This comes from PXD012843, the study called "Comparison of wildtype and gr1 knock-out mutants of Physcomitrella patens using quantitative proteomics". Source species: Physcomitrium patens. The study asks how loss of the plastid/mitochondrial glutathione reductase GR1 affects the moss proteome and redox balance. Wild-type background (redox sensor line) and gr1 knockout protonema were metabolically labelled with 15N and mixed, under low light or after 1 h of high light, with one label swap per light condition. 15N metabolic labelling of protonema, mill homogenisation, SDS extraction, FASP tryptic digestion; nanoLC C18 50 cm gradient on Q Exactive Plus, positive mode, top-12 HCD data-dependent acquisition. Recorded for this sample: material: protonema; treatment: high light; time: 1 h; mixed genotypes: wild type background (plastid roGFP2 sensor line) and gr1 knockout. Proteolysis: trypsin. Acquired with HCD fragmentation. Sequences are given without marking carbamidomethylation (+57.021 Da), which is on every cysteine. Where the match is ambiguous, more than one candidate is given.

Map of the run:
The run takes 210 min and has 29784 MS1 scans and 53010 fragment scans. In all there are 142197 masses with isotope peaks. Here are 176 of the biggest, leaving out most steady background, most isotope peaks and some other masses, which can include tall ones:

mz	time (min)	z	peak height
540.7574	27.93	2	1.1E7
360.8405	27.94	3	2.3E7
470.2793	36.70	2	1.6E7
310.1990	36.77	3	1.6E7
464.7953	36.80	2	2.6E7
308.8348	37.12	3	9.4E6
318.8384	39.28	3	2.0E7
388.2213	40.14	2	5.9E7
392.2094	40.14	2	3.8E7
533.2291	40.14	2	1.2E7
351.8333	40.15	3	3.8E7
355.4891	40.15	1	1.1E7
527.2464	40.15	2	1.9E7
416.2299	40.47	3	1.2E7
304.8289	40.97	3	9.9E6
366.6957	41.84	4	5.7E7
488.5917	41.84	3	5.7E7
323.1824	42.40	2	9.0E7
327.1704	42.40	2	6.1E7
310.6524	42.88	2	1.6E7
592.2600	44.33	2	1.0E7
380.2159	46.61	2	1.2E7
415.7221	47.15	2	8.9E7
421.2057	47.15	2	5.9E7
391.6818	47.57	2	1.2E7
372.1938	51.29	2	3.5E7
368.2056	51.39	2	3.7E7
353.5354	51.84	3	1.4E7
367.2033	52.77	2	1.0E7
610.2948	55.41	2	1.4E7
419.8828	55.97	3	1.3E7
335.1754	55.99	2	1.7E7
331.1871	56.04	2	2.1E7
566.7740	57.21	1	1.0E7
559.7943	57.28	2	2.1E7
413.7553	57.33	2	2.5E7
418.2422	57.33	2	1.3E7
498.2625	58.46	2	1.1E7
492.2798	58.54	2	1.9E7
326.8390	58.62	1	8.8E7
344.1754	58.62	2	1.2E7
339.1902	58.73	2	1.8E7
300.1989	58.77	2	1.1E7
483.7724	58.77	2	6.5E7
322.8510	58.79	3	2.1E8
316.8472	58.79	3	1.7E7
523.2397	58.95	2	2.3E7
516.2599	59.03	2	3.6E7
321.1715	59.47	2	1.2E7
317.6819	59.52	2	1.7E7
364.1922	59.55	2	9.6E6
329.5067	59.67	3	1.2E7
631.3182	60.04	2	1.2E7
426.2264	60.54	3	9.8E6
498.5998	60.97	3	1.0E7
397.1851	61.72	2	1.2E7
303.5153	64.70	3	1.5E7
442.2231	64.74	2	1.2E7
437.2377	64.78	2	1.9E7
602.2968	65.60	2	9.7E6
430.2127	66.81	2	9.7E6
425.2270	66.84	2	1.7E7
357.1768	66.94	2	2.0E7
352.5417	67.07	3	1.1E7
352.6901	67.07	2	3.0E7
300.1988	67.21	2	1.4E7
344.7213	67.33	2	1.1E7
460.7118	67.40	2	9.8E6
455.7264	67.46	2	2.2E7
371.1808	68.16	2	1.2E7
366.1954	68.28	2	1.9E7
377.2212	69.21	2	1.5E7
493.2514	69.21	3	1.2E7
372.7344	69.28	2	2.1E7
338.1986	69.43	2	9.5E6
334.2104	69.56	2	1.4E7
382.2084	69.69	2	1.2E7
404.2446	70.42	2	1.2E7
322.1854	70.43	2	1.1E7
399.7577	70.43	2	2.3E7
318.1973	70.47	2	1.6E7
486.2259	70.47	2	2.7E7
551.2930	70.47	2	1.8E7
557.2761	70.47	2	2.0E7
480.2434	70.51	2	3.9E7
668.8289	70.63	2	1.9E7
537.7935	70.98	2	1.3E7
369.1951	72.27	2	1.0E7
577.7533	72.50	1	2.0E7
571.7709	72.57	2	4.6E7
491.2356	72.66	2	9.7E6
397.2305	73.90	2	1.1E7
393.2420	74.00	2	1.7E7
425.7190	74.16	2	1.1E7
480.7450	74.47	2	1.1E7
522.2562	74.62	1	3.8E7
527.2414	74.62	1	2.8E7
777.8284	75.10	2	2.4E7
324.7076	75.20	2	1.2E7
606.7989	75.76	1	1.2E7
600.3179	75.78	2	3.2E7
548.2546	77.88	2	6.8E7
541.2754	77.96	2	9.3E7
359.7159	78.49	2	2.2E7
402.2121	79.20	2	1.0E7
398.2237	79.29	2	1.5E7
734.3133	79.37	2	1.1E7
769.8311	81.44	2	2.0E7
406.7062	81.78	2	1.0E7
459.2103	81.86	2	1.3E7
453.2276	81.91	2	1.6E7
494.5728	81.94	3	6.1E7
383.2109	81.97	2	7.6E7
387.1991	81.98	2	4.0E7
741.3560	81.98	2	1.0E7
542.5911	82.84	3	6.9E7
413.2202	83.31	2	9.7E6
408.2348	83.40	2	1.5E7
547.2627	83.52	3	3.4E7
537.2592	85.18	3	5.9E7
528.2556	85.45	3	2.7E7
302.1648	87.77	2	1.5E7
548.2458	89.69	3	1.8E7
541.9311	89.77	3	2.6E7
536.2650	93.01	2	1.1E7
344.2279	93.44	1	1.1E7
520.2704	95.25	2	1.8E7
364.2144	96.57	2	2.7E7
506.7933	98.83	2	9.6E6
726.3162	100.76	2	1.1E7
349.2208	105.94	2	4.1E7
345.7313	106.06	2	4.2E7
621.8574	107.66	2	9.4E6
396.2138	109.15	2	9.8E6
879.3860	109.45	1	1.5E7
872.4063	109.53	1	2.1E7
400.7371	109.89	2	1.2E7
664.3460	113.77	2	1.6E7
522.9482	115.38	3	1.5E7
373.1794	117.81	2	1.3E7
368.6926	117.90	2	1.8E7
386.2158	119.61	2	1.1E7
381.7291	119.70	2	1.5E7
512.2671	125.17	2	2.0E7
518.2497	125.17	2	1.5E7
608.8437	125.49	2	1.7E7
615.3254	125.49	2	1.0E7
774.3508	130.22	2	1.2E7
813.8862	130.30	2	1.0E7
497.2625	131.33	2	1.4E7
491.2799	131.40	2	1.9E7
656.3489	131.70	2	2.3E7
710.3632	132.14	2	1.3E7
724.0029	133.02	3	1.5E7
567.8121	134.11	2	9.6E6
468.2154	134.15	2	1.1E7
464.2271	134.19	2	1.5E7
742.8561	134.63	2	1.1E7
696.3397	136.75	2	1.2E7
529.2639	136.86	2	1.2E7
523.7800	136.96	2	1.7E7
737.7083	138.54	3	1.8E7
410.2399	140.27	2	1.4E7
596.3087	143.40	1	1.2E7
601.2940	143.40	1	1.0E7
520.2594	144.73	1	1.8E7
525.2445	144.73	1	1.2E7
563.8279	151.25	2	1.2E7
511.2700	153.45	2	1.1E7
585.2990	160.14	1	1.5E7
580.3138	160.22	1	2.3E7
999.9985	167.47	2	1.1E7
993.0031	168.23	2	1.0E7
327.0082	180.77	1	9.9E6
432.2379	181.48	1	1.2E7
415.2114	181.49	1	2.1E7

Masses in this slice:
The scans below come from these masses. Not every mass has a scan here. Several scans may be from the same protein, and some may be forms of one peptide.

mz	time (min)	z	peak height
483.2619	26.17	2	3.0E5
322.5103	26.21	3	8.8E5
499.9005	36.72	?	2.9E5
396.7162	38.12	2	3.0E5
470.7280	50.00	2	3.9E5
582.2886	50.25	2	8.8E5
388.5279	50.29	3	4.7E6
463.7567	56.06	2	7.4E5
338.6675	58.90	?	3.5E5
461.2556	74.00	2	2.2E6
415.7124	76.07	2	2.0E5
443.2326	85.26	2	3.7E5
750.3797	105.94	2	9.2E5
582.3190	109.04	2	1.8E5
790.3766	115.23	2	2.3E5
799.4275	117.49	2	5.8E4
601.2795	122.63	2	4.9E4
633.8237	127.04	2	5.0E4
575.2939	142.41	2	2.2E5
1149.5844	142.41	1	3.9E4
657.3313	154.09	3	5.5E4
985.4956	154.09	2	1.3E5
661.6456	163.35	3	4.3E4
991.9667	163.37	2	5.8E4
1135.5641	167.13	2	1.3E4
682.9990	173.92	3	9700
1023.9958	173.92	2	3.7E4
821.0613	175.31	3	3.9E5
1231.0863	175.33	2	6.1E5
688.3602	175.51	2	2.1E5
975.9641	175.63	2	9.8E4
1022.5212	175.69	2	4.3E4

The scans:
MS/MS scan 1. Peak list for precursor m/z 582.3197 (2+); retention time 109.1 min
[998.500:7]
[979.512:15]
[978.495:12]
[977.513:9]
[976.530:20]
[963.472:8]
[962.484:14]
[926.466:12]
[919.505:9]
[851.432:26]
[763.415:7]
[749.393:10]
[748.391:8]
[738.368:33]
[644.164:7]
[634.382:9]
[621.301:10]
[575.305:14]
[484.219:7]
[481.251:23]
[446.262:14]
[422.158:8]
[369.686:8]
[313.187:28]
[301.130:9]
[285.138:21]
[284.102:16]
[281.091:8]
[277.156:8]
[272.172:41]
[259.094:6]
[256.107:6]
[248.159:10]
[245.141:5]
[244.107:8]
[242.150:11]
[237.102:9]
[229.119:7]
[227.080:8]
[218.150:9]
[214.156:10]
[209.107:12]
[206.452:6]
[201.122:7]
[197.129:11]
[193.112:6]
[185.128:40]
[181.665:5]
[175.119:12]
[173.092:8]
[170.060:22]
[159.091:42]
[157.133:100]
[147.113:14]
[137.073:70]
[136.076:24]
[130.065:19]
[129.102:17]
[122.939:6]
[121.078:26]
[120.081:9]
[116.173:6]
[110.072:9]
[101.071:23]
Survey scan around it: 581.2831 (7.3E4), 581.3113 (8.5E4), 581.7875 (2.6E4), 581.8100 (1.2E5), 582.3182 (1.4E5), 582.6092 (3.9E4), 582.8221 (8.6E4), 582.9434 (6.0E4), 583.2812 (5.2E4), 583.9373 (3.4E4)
Fragment matches: 147.11 y1 +K, 218.15 y2 +A, 446.26 y4 +EV, 575.31 y5 +E, 738.37 y6 +Y, 369.69 y6^2, 979.51 y8 +QI, 185.13 b2 +AI, 313.19 b3 +Q, 129.10 y1-H2O, 201.12 y2-NH3, 962.48 y8-NH3, 481.25 y8-H2O^2, 157.13 a2, 422.16 internal YEE, 101.07 imm. Q, 136.08 imm. Y
Putative IDs:
- AIQIYEEVAK - 99%
Protein: Alpha-soluble NSF attachment protein (LOC112276810, A9TAV9)

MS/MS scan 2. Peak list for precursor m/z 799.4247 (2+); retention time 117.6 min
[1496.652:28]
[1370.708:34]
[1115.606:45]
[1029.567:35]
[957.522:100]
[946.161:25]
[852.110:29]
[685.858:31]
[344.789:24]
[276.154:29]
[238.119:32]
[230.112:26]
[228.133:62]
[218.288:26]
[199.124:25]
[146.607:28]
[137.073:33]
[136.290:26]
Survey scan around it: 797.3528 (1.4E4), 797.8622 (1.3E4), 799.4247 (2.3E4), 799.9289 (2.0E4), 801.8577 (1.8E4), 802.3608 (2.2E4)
Fragment matches: 276.15 y2 +EK, 957.52 y9, 1370.71 y14, 685.86 y14^2, 228.13 b2 +LN, 230.11 internal AAS
Putative IDs:
- LNPAASSPTLVVGDEK - 45%
- LNPSASAPTLVVGDEK - 15%
More than one peptide fits the precursor and some of the fragments.

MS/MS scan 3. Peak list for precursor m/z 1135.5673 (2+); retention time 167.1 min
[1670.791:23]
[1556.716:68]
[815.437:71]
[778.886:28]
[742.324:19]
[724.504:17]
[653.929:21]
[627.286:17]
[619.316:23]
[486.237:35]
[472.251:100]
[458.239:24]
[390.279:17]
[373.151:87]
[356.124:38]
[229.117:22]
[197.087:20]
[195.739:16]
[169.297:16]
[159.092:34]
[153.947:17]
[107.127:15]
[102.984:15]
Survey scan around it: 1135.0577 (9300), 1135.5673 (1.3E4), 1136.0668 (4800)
Fragment matches: 472.25 y4, 619.32 y5 +F, 815.44 y7 +PV, 778.89 y14^2, 1670.79 y15 +N, 373.15 b3 +WAD, 486.24 b4 +I, 458.24 a4, 229.12 internal DI, 159.09 imm. W
Putative IDs:
- WADIINPGCVNVDPVFPNNK as its M+1 isotope - 90%
Protein: a variant or close relative of Chlorophyll a-b binding protein, chloroplastic (LOC112287541, A0A2K1K0D5)

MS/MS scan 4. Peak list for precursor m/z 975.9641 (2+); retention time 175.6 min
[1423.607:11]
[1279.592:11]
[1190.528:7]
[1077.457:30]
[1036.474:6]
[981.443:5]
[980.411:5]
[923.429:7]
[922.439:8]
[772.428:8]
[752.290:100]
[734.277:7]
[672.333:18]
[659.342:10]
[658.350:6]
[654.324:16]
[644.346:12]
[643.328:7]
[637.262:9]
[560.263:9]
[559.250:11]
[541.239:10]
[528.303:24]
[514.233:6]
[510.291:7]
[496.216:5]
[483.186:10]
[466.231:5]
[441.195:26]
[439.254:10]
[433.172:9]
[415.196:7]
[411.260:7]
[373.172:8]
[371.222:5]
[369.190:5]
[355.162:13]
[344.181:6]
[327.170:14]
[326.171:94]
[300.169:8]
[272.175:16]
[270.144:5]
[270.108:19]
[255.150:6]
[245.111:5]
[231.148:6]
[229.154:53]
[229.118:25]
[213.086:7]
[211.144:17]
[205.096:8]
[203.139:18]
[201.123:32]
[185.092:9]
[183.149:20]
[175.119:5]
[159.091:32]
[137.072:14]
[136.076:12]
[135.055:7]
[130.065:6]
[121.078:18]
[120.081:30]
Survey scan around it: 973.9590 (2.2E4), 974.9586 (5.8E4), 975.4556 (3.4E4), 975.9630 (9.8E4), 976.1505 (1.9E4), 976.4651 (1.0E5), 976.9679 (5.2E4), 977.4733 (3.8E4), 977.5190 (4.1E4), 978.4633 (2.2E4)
Fragment matches: 203.14 y2 +LA, 528.30 y5 +PLD, 643.33 y6 +D, 1279.59 y12, 300.17 b2 +WL, 415.20 b3 +D, 559.25 b5 +GS, 672.33 b6 +L, 1423.61 b13, 510.29 y5-H2O, 541.24 b5-H2O, 654.32 b6-H2O, 923.43 b9-H2O, 272.18 a2, 270.11 internal PGD, 326.17 internal DPL, 373.17 internal LDGS, 433.17 internal PGDY, 439.25 internal PLDL, 441.20 internal DPLD, 483.19 internal DYGF, 637.26 internal PGDYGF, 120.08 imm. F, 136.08 imm. Y, 159.09 imm. W
Putative IDs:
- WLDGSLPGDYGFDPLDLA - 90%
Protein: Chlorophyll a-b binding protein, chloroplastic (LOC112287541, A0A2K1K0D5)

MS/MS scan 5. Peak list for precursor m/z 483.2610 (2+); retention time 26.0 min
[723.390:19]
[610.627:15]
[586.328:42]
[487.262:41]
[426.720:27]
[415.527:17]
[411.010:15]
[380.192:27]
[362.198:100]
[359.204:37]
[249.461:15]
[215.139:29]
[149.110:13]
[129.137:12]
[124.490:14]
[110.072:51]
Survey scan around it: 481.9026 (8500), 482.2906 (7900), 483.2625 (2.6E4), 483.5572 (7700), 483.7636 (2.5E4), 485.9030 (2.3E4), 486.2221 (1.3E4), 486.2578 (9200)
Fragment matches: 359.20 y3 +PSR, 487.26 y4 +Q, 586.33 y5 +V, 723.39 y6 +H, 362.20 y6^2, 426.72 y7^2 +E, 380.19 b3 +IEH, 215.14 a2, 110.07 imm. H
Putative IDs:
- IEHVQPSR - 99%
Protein: 60S ribosomal protein L21 (LOC112290858, A9SRC4)

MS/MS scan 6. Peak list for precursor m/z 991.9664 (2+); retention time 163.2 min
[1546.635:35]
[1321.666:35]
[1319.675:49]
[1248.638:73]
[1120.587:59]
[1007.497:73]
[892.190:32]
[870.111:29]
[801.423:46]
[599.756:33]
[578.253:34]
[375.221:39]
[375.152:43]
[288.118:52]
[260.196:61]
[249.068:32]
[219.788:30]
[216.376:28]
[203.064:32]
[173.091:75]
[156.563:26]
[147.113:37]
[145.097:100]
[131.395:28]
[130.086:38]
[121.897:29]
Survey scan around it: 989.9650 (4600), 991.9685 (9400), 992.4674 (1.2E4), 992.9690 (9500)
Fragment matches: 147.11 y1 +K, 260.20 y2 +L, 375.22 y3 +D, 1007.50 y8, 1120.59 y9 +I, 1248.64 y10 +Q, 1319.68 y11 +A, 173.09 b2 +TA, 288.12 b3 +D, 375.15 b4 +S, 130.09 y1-NH3, 145.10 a2, 203.06 internal DS
Putative IDs:
- TADSDSSAQIQEFVEDLK - 99%
Protein: Cyanobacterial aminoacyl-tRNA synthetase CAAD domain-containing protein (LOC112273657, A0A2K1IU30)

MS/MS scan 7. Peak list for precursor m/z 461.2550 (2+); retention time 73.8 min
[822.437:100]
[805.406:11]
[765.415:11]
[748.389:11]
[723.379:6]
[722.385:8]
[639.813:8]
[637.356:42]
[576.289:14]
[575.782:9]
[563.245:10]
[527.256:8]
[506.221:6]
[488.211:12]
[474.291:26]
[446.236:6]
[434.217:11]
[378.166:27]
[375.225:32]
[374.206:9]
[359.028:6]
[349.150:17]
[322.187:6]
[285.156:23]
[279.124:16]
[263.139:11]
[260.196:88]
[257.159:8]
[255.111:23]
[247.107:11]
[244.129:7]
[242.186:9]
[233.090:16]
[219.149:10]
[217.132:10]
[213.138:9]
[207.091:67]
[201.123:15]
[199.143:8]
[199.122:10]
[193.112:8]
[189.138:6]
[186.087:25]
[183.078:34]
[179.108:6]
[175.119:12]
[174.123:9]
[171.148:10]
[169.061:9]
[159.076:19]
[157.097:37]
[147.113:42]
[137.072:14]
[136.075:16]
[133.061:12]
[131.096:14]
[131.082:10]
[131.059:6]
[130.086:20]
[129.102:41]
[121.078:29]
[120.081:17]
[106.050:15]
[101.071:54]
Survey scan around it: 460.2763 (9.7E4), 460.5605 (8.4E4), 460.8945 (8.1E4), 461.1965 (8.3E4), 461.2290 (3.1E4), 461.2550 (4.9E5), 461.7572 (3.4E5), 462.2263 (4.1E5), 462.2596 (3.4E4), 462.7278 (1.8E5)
Fragment matches: 147.11 y1 +K, 260.20 y2 +I, 375.23 y3 +D, 474.29 y4 +V, 637.36 y5 +Y, 765.42 y6 +Q, 822.44 y7 +G, 157.10 b2 +VG, 285.16 b3 +Q, 130.09 y1-NH3, 242.19 y2-H2O, 748.39 y6-NH3, 374.21 y6-H2O^2, 805.41 y7-NH3, 129.10 a2, 257.16 a3, 186.09 internal GQ, 263.14 internal YV, 349.15 internal GQY, 378.17 internal YVD, 506.22 internal QYVD, 101.07 imm. Q, 136.08 imm. Y
Putative IDs:
- VGQYVDIK - 99%
Protein: 60S ribosomal protein L21 (LOC112290858, A9SRC4)

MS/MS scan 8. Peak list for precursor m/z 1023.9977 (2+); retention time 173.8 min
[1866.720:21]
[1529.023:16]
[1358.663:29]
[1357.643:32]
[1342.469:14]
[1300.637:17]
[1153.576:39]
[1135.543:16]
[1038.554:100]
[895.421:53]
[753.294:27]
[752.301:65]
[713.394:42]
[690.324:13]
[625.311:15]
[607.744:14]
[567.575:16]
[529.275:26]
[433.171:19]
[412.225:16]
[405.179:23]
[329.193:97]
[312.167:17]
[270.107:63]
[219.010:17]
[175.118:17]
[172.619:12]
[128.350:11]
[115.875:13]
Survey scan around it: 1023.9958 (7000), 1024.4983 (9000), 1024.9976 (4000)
Fragment matches: 175.12 y1 +R, 329.19 y3 +PG, 529.28 y5 +AE, 713.39 y7 +LA, 1038.55 y10 +PLD, 1153.58 y11 +D, 1300.64 y12 +F, 895.42 y17^2, 412.23 b5, 312.17 y3-NH3, 270.11 internal PGD, 433.17 internal PGDY
Putative IDs:
- GSLPGDYGFDPLDLAAEPGR - 90%
Protein: Chlorophyll a-b binding protein, chloroplastic (LOC112287541, A0A2K1K0D5)

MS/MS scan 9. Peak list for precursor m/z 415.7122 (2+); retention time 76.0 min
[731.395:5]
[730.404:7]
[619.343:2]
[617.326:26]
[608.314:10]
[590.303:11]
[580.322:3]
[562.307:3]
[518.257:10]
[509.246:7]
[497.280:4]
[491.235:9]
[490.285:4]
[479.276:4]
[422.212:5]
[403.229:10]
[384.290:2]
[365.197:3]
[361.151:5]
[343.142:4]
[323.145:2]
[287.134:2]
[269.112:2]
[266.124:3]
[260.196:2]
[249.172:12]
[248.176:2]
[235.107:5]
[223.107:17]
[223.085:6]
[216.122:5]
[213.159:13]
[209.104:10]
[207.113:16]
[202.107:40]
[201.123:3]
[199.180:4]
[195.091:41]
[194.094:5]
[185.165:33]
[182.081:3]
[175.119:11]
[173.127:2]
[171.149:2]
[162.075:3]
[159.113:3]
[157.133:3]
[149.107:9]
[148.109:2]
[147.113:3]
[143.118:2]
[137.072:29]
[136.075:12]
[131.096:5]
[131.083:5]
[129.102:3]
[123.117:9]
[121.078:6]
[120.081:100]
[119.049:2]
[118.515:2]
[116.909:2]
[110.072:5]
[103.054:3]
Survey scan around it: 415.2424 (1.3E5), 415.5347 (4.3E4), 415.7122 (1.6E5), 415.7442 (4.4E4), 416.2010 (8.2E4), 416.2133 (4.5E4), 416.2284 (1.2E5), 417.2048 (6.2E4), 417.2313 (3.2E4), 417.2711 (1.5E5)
Fragment matches: 223.11 y2 +FG, 209.10 b2 +AH, 266.12 b3 +G, 323.15 b4 +G, 162.08 b4^2, 422.21 b5 +V, 509.25 b6 +S, 608.31 b7 +V, 491.24 b6-H2O, 590.30 b7-H2O, 580.32 a7, 110.07 imm. H, 120.08 imm. F
Putative IDs:
- AHGGVSVFG - 98%
Protein: ATP synthase subunit beta, chloroplastic (atpB, P80658)

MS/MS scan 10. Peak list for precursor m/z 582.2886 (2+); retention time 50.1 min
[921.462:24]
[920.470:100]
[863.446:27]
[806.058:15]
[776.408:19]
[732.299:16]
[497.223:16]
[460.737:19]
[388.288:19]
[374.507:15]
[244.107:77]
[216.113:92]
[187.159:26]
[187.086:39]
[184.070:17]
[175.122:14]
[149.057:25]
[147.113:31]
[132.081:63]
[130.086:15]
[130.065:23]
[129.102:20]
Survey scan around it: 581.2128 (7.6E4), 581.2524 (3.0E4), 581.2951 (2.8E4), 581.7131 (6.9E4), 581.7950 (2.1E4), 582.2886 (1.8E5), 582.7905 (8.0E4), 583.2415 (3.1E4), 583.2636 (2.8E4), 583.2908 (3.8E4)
Fragment matches: 147.11 y1 +K, 388.29 y3 +KL, 776.41 y7, 863.45 y8 +S, 920.47 y9 +G, 460.74 y9^2, 244.11 b2 +GW, 129.10 y1-H2O, 130.09 y1-NH3, 216.11 a2
Putative IDs:
- GWGSGSEDKLK - 99%
Protein: Chlorophyll a-b binding protein, chloroplastic (LOC112287541, A0A2K1K0D5)

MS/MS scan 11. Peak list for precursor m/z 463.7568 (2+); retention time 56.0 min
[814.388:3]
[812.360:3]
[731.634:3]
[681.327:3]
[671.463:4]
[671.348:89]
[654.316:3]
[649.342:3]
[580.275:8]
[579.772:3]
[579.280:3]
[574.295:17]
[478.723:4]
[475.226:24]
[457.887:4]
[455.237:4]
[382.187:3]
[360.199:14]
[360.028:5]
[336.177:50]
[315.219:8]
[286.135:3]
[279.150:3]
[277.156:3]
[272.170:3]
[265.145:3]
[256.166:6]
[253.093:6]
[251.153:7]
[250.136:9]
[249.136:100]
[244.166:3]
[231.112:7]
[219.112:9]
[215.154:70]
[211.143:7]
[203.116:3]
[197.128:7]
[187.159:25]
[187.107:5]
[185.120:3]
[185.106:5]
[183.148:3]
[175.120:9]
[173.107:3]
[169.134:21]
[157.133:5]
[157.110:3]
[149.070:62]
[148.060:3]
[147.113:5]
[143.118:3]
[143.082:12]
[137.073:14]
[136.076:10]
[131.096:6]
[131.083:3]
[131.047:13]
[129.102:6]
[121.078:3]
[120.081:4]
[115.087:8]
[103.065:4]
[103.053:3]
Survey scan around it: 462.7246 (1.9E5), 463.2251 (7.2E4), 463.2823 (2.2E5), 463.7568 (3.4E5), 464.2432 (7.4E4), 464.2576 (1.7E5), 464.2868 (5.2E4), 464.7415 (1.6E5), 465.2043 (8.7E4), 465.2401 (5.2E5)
Fragment matches: 175.12 y1 +R, 360.20 y3 +NA, 475.23 y4 +D, 574.30 y5 +V, 671.35 y6 +P, 336.18 y6^2, 143.08 b2 +AA, 256.17 b3 +I, 157.11 y1-H2O, 654.32 y6-NH3, 115.09 a2
Putative IDs:
- AAIPVDNAR - 99%
Protein: Alpha-carbonic anhydrase domain-containing protein (LOC112284350, A0A7I4EI16)

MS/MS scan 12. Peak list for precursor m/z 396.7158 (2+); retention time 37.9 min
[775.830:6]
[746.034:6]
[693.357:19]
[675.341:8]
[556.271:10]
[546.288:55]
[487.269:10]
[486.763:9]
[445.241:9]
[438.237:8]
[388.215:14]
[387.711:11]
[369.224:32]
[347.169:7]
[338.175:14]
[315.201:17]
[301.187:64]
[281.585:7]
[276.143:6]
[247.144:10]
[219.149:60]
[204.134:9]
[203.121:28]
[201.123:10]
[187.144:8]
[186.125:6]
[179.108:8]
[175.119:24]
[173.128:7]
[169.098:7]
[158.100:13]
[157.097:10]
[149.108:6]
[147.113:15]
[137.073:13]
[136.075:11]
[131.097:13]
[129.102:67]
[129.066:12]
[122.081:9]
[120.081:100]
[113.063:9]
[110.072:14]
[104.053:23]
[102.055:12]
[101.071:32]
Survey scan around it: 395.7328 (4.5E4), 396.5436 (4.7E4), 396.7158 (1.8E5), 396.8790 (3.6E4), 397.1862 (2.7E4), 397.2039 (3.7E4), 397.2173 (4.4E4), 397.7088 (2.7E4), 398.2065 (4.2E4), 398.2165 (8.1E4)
Fragment matches: 147.11 y1 +K, 204.13 y2 +G, 301.19 y3 +P, 388.22 y4 +S, 445.24 y5 +G, 546.29 y6 +T, 693.36 y7 +F, 247.14 b2 +VF, 129.10 y1-H2O, 186.13 y2-H2O, 675.34 y7-H2O, 338.18 y7-H2O^2, 219.15 a2, 387.71 precursor-H2O^2, 120.08 imm. F
Putative IDs:
- VFTGSPGK - 99%
Protein: a variant or close relative of ATP synthase subunit beta, chloroplastic (atpB, P80658)

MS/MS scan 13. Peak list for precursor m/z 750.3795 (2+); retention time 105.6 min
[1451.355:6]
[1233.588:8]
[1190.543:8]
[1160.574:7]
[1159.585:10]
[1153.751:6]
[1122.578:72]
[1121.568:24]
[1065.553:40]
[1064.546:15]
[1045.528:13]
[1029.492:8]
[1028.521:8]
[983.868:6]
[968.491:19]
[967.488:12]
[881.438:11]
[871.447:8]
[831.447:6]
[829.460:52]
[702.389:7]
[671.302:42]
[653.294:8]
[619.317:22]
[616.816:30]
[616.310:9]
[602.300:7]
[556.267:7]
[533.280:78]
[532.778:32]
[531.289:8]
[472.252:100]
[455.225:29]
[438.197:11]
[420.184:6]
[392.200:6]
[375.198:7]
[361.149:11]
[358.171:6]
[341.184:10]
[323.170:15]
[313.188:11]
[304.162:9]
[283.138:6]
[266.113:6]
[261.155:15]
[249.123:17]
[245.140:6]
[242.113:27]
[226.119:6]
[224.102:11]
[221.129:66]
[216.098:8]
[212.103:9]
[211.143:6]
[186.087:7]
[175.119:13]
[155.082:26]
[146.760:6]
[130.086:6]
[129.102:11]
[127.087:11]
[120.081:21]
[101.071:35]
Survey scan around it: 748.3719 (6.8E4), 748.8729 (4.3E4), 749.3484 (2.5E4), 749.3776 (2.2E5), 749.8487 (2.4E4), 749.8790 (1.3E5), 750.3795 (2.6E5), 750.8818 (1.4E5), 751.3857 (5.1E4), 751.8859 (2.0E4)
Fragment matches: 261.16 y2 +NK, 375.20 y3 +N, 472.25 y4 +P, 619.32 y5 +F, 829.46 y7 +PI, 1045.53 y9 +TD, 1159.59 y10 +N, 155.08 b2 +PG, 242.11 b3 +S, 341.18 b4 +V, 455.23 b5 +N, 556.27 b6 +T, 671.30 b7 +D, 881.44 b9 +PI, 1028.52 b10 +F, 129.10 y1-H2O, 130.09 y1-NH3, 358.17 y3-NH3, 602.30 y5-NH3, 224.10 b3-H2O, 323.17 b4-H2O, 438.20 b5-NH3, 653.29 b7-H2O, 127.09 a2, 313.19 a4, 211.14 internal PI, 212.10 internal PN, 216.10 internal NT, 120.08 imm. F
Putative IDs:
- PGSVNTDPIFPNNK - 99%
Protein: Chlorophyll a-b binding protein, chloroplastic (LOC112287541, A0A2K1K0D5)

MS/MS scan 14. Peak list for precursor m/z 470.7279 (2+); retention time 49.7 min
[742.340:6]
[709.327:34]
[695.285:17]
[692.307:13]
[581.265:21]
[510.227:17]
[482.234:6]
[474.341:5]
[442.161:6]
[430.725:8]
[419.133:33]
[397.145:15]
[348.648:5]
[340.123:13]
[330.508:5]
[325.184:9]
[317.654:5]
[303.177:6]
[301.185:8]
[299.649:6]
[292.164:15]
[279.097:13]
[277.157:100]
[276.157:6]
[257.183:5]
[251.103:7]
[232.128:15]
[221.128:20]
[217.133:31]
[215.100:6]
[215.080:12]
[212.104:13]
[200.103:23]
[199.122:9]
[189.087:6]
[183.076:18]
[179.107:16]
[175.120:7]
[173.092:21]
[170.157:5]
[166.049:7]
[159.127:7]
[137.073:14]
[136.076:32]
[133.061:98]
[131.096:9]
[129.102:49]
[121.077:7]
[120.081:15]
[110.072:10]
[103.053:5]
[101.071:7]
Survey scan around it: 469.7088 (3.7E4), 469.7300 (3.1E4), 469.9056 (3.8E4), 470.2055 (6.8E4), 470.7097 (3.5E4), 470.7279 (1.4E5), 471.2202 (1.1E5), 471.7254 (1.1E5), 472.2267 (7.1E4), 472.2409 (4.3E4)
Fragment matches: 133.06 y1 +N, 232.13 y2 +V, 340.12 b3 +DSH, 397.15 b4 +G, 510.23 b5 +I, 581.27 b6 +A, 709.33 b7 +Q, 215.10 y2-NH3, 692.31 b7-NH3, 482.23 a5, 101.07 imm. Q, 110.07 imm. H
Putative IDs:
- DSHGIAQVN - 99%
Protein: Small ribosomal subunit protein uS15 N-terminal domain-containing protein (LOC112284262, A9RKW1)

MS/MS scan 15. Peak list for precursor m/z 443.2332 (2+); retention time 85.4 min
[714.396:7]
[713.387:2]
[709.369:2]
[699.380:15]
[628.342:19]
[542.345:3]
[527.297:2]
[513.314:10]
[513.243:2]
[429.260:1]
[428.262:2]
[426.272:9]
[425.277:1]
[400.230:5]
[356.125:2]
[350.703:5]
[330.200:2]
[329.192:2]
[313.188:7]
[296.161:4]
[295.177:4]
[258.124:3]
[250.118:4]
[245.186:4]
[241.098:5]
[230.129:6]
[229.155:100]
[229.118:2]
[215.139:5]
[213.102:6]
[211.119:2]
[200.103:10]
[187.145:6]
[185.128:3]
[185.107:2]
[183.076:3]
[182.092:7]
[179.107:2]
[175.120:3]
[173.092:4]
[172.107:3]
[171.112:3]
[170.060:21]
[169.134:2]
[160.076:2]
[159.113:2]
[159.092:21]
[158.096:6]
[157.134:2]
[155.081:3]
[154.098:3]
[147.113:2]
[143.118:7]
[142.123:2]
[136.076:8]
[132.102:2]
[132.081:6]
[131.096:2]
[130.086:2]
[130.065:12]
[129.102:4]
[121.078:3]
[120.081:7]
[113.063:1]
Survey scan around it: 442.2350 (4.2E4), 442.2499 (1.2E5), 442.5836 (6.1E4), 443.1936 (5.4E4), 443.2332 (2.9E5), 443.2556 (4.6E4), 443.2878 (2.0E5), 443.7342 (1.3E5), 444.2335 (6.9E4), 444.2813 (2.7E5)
Fragment matches: 173.09 y2 +PG, 329.19 y3 +R, 400.23 y4 +A, 513.31 y5 +I, 628.34 y6 +D, 699.38 y7 +A, 258.12 b2 +WA, 155.08 y2-H2O, 230.13 a2, 159.09 imm. W
Putative IDs:
- WADIARPG - 99%
Protein: Chlorophyll a-b binding protein, chloroplastic (LOC112287541, A0A2K1K0D5)

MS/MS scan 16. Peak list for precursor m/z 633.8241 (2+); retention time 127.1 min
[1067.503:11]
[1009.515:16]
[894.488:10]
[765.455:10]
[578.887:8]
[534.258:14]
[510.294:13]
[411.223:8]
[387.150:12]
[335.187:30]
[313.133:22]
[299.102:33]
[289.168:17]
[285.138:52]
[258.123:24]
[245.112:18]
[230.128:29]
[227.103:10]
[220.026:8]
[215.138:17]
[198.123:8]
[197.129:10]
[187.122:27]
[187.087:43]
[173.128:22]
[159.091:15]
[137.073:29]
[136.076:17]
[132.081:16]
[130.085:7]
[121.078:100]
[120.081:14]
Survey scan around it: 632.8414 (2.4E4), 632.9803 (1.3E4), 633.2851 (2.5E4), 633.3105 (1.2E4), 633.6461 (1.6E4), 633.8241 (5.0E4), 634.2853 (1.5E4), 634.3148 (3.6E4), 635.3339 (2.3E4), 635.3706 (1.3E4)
Fragment matches: 411.22 y3 +YTK, 510.29 y4 +V, 765.46 y7 +AAI, 894.49 y8 +E, 1009.52 y9 +D, 258.12 b2 +AW, 130.09 y1-NH3, 230.13 a2, 387.15 internal DEAA, 136.08 imm. Y, 159.09 imm. W
Putative IDs:
- AWDEAAIVYTK - 99%
Protein: Alpha-soluble NSF attachment protein (LOC112276810, A9TAV9)

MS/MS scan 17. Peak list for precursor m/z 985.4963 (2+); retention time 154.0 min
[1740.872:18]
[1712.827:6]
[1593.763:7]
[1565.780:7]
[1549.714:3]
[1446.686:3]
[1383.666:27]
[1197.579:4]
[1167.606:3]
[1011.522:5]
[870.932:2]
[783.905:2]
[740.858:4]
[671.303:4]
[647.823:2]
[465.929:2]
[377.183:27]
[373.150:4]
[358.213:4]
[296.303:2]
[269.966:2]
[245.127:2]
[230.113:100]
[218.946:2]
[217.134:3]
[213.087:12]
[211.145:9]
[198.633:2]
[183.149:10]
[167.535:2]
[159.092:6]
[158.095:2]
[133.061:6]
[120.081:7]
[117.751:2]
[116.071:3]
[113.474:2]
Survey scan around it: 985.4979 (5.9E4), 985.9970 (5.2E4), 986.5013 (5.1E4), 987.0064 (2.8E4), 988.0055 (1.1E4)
Fragment matches: 133.06 y1 +N, 230.11 y2 +P, 377.18 y3 +F, 373.15 b3 +WAD, 1167.61 b11, 1383.67 b13 +TD, 740.86 b14^2 +P, 1740.87 b16 +IF, 870.93 b16^2, 213.09 y2-NH3, 183.15 internal PI-CO, 211.15 internal PI, 217.13 internal FP-CO, 245.13 internal FP, 358.21 internal PIF, 120.08 imm. F, 159.09 imm. W
Putative IDs:
- WADIARPGSVNTDPIFPN - 90%
Protein: Chlorophyll a-b binding protein, chloroplastic (LOC112287541, A0A2K1K0D5)

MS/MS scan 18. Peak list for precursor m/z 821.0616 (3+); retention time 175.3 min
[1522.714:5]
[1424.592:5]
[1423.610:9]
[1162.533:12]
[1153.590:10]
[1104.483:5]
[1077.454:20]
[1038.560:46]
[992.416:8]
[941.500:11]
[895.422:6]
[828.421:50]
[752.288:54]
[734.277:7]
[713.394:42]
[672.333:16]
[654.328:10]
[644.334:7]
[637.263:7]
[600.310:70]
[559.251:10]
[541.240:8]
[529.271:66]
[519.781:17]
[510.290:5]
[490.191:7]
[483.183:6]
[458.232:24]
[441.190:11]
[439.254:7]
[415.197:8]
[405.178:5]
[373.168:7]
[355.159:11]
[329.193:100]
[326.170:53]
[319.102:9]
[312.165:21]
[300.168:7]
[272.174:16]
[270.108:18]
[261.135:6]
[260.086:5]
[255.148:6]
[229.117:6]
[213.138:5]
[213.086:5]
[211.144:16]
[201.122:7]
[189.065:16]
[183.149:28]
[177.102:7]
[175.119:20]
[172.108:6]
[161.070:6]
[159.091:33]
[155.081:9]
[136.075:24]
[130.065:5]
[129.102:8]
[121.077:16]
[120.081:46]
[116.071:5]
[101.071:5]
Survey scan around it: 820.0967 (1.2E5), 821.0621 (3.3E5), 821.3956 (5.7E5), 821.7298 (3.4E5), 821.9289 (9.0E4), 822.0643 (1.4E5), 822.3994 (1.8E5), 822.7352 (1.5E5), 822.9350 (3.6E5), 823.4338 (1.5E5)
Relative to scan 8, the neutral mass is about 414.18 Da heavier. The peaks in common include that scan's y1, y3, y5, y7, y10, y11 and y17^2.
Fragment matches: 175.12 y1 +R, 329.19 y3 +PG, 458.23 y4 +E, 529.27 y5 +A, 600.31 y6 +A, 713.39 y7 +L, 828.42 y8 +D, 941.50 y9 +L, 1038.56 y10 +P, 519.78 y10^2, 1153.59 y11 +D, 895.42 y17^2, 300.17 b2 +WL, 415.20 b3 +D, 559.25 b5 +GS, 672.33 b6 +L, 1104.48 b10, 1423.61 b13 +GFD, 312.17 y3-NH3, 541.24 b5-H2O, 654.33 b6-H2O, 272.17 a2, 155.08 internal PG, 183.15 internal LP-CO, 201.12 internal SL, 211.14 internal LP, 213.09 internal DP, 229.12 internal LD, 260.09 internal DGS, 270.11 internal PGD, 326.17 internal DPL, 355.16 internal AEPG, 373.17 internal LDGS, 439.25 internal PLDL, 483.18 internal DYGF, 490.19 internal PGDYG, 510.29 internal PLDLA, 637.26 internal PGDYGF, 120.08 imm. F, 136.08 imm. Y, 159.09 imm. W
Putative IDs:
- WLDGSLPGDYGFDPLDLAAEPGR - 99%
Protein: Chlorophyll a-b binding protein, chloroplastic (LOC112287541, A0A2K1K0D5)

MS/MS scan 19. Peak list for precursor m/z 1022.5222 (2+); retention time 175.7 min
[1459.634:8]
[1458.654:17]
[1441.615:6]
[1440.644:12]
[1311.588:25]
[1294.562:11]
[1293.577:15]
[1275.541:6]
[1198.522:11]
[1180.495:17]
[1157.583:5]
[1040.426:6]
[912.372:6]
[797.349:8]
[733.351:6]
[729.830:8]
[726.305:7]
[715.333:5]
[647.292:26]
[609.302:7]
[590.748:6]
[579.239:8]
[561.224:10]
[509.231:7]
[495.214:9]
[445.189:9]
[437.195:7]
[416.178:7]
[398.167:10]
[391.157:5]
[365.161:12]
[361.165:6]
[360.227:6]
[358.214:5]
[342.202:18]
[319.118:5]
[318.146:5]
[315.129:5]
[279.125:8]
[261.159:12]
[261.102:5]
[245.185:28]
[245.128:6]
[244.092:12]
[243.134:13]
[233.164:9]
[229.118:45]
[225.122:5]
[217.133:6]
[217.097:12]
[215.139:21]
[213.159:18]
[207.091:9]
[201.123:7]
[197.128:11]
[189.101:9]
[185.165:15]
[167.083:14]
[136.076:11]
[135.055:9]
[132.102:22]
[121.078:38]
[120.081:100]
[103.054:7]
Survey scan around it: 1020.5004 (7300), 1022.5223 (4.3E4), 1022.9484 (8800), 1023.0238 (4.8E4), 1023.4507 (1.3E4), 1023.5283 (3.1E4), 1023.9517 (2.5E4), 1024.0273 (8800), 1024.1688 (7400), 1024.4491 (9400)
Fragment matches: 132.10 y1 +L, 245.19 y2 +L, 244.09 b3 +AGD, 315.13 b4 +A, 416.18 b5 +T, 579.24 b6 +Y, 726.31 b7 +F, 797.35 b8 +A, 912.37 b9 +D, 1040.43 b10 +Q, 1311.59 b13 +GTL, 1458.65 b14 +F, 398.17 b5-H2O, 561.22 b6-H2O, 1180.50 b12-H2O, 1293.58 b13-H2O, 1294.56 b13-NH3, 1440.64 b14-H2O, 1441.62 b14-NH3, 185.17 internal IV-CO, 197.13 internal TL-H2O, 201.12 internal VE-CO, 213.16 internal IV, 215.14 internal TL, 225.12 internal EL-H2O, 229.12 internal VE, 233.16 internal LF-CO, 243.13 internal EL, 261.16 internal LF, 342.20 internal IVE, 360.23 internal FIV, 120.08 imm. F, 136.08 imm. Y
Putative IDs:
- AGDATYFADQGTLFIVELL - 99%
Protein: Chlorophyll a-b binding protein, chloroplastic (LOC112287541, A0A2K1K0D5)

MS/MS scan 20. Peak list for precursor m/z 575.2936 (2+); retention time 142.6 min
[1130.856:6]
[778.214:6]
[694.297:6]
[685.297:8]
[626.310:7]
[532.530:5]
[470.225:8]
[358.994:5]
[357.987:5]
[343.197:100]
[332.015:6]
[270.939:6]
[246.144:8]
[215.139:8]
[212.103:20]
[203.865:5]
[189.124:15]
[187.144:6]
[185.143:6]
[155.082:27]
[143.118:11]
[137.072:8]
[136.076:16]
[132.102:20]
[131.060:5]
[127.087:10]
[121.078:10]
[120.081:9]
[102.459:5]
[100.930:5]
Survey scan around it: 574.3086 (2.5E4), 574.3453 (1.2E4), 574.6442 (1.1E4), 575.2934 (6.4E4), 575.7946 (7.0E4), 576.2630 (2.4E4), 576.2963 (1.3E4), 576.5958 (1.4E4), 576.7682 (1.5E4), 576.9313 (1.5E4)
Fragment matches: 132.10 y1 +L, 189.12 y2 +G, 246.14 y3 +G, 343.20 y4 +P, 215.14 b2 +LT, 470.23 b5-H2O, 626.31 b7-H2O, 187.14 a2, 127.09 internal PG-CO, 155.08 internal PG, 212.10 internal PGG, 136.08 imm. Y
Putative IDs:
- LTGTDVGYPGGL - 90%
Protein: Chlorophyll a-b binding protein, chloroplastic (LOC112287541, A0A2K1K0D5)

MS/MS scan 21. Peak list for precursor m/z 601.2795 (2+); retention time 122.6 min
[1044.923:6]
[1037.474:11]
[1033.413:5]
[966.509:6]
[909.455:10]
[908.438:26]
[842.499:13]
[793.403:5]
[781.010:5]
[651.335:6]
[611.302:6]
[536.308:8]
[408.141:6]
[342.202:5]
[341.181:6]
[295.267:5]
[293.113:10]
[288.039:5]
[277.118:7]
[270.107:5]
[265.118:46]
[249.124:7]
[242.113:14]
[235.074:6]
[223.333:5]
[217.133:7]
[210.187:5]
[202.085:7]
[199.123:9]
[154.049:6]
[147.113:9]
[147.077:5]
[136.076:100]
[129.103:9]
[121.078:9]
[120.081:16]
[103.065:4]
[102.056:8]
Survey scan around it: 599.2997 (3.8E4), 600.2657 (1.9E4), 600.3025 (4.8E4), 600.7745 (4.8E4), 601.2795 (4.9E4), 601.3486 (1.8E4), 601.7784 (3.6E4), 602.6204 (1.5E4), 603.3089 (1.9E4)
Fragment matches: 147.11 y1 +K, 536.31 y4 +LFE, 651.34 y5 +D, 793.40 y7 +AA, 908.44 y8 +D, 1037.47 y9 +E, 293.11 b2 +YE, 408.14 b3 +D, 129.10 y1-H2O, 265.12 a2, 249.12 internal FE-CO, 277.12 internal FE, 102.06 imm. E, 120.08 imm. F, 136.08 imm. Y
Putative IDs:
- YEDAADLFEK as its M+1 isotope - 99%
Protein: Alpha-soluble NSF attachment protein (LOC112276810, A9TAV9)

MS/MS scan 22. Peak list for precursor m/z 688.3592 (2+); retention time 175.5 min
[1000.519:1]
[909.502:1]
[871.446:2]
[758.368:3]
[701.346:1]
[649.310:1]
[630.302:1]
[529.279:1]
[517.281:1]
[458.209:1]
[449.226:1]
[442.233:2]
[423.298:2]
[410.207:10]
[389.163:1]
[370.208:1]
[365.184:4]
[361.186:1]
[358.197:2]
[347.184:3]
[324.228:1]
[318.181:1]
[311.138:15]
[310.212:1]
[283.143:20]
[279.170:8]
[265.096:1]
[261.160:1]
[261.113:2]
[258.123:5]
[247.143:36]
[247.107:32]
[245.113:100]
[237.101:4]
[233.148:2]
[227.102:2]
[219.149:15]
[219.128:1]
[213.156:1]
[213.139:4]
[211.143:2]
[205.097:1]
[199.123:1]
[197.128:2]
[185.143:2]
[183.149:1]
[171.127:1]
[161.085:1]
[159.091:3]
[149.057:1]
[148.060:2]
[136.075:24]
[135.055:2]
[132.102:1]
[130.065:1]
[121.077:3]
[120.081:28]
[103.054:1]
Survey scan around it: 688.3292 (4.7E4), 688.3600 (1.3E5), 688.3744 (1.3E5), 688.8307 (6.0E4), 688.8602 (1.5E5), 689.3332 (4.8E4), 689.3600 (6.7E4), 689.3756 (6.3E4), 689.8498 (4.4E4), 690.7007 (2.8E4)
Fragment matches: 148.06 y1 +E, 245.11 y2 +P, 358.20 y3 +I, 258.12 b2 +WA, 389.16 b3 +M, 630.30 b6 +LGA, 701.35 b7 +A, 758.37 b8 +G, 871.45 b9 +I, 227.10 y2-H2O, 183.15 internal IP-CO, 211.14 internal IP, 261.16 internal IF, 318.18 internal GIF, 120.08 imm. F, 159.09 imm. W
Putative IDs:
- WAMLGAAGIFIPE - 99%
Protein: Chlorophyll a-b binding protein, chloroplastic (LOC112287541, A0A2K1K0D5)

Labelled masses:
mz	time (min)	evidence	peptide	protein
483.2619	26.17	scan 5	IEHVQPSR	60S ribosomal protein L21 (A9SRC4)
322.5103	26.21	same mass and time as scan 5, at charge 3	IEHVQPSR	60S ribosomal protein L21 (A9SRC4)
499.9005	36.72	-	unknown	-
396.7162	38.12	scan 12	VFTGSPGK	a variant or close relative of atpB
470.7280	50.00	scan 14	DSHGIAQVN	Small ribosomal subunit protein uS15 N-terminal domain-containing protein (A9RKW1)
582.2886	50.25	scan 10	GWGSGSEDKLK	Chlorophyll a-b binding protein, chloroplastic (A0A2K1K0D5)
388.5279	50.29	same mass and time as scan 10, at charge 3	GWGSGSEDKLK	Chlorophyll a-b binding protein, chloroplastic (A0A2K1K0D5)
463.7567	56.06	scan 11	AAIPVDNAR	Alpha-carbonic anhydrase domain-containing protein (A0A7I4EI16)
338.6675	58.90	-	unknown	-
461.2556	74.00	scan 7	VGQYVDIK	60S ribosomal protein L21 (A9SRC4)
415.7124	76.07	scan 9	AHGGVSVFG	atpB
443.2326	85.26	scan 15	WADIARPG	Chlorophyll a-b binding protein, chloroplastic (A0A2K1K0D5)
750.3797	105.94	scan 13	PGSVNTDPIFPNNK	Chlorophyll a-b binding protein, chloroplastic (A0A2K1K0D5)
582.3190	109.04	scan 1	AIQIYEEVAK	Alpha-soluble NSF attachment protein (A9TAV9)
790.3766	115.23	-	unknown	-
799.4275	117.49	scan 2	LNPAASSPTLVVGDEK (only a guess)	-
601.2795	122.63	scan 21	YEDAADLFEK as its M+1 isotope	Alpha-soluble NSF attachment protein (A9TAV9)
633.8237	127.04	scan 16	AWDEAAIVYTK	Alpha-soluble NSF attachment protein (A9TAV9)
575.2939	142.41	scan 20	LTGTDVGYPGGL	Chlorophyll a-b binding protein, chloroplastic (A0A2K1K0D5)
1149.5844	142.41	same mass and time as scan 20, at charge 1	LTGTDVGYPGGL	Chlorophyll a-b binding protein, chloroplastic (A0A2K1K0D5)
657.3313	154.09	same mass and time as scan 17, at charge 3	WADIARPGSVNTDPIFPN	Chlorophyll a-b binding protein, chloroplastic (A0A2K1K0D5)
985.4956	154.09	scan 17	WADIARPGSVNTDPIFPN	Chlorophyll a-b binding protein, chloroplastic (A0A2K1K0D5)
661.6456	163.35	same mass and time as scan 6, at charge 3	TADSDSSAQIQEFVEDLK	Cyanobacterial aminoacyl-tRNA synthetase CAAD domain-containing protein (A0A2K1IU30)
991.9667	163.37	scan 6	TADSDSSAQIQEFVEDLK	Cyanobacterial aminoacyl-tRNA synthetase CAAD domain-containing protein (A0A2K1IU30)
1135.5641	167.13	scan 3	WADIINPGCVNVDPVFPNNK as its M+1 isotope	a variant or close relative of Chlorophyll a-b binding protein, chloroplastic (A0A2K1K0D5)
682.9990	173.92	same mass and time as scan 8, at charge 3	GSLPGDYGFDPLDLAAEPGR	Chlorophyll a-b binding protein, chloroplastic (A0A2K1K0D5)
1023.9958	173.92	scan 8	GSLPGDYGFDPLDLAAEPGR	Chlorophyll a-b binding protein, chloroplastic (A0A2K1K0D5)
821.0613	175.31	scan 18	WLDGSLPGDYGFDPLDLAAEPGR	Chlorophyll a-b binding protein, chloroplastic (A0A2K1K0D5)
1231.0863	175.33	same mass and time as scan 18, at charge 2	WLDGSLPGDYGFDPLDLAAEPGR	Chlorophyll a-b binding protein, chloroplastic (A0A2K1K0D5)
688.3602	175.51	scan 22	WAMLGAAGIFIPE	Chlorophyll a-b binding protein, chloroplastic (A0A2K1K0D5)
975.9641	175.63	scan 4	WLDGSLPGDYGFDPLDLA	Chlorophyll a-b binding protein, chloroplastic (A0A2K1K0D5)
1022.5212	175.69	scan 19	AGDATYFADQGTLFIVELL	Chlorophyll a-b binding protein, chloroplastic (A0A2K1K0D5)

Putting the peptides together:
- Scans 1, 16 and 21: 3 peptides of Alpha-soluble NSF attachment protein (LOC112276810, A9TAV9). These scans cover residues 32-41, 51-61 and 175-184 of its 293 residues.
- Scans 3, 4, 8, 10, 13, 15, 17, 18, 19, 20 and 22: 11 peptides of Chlorophyll a-b binding protein, chloroplastic (LOC112287541, A0A2K1K0D5) or of its close relatives.
- Scans 5 and 7: 2 peptides of 60S ribosomal protein L21 (LOC112290858, A9SRC4). These scans cover residues 36-43 and 93-100 of its 164 residues.
- Scans 9 and 12: 2 peptides of ATP synthase subunit beta, chloroplastic (atpB, P80658) or of its close relatives.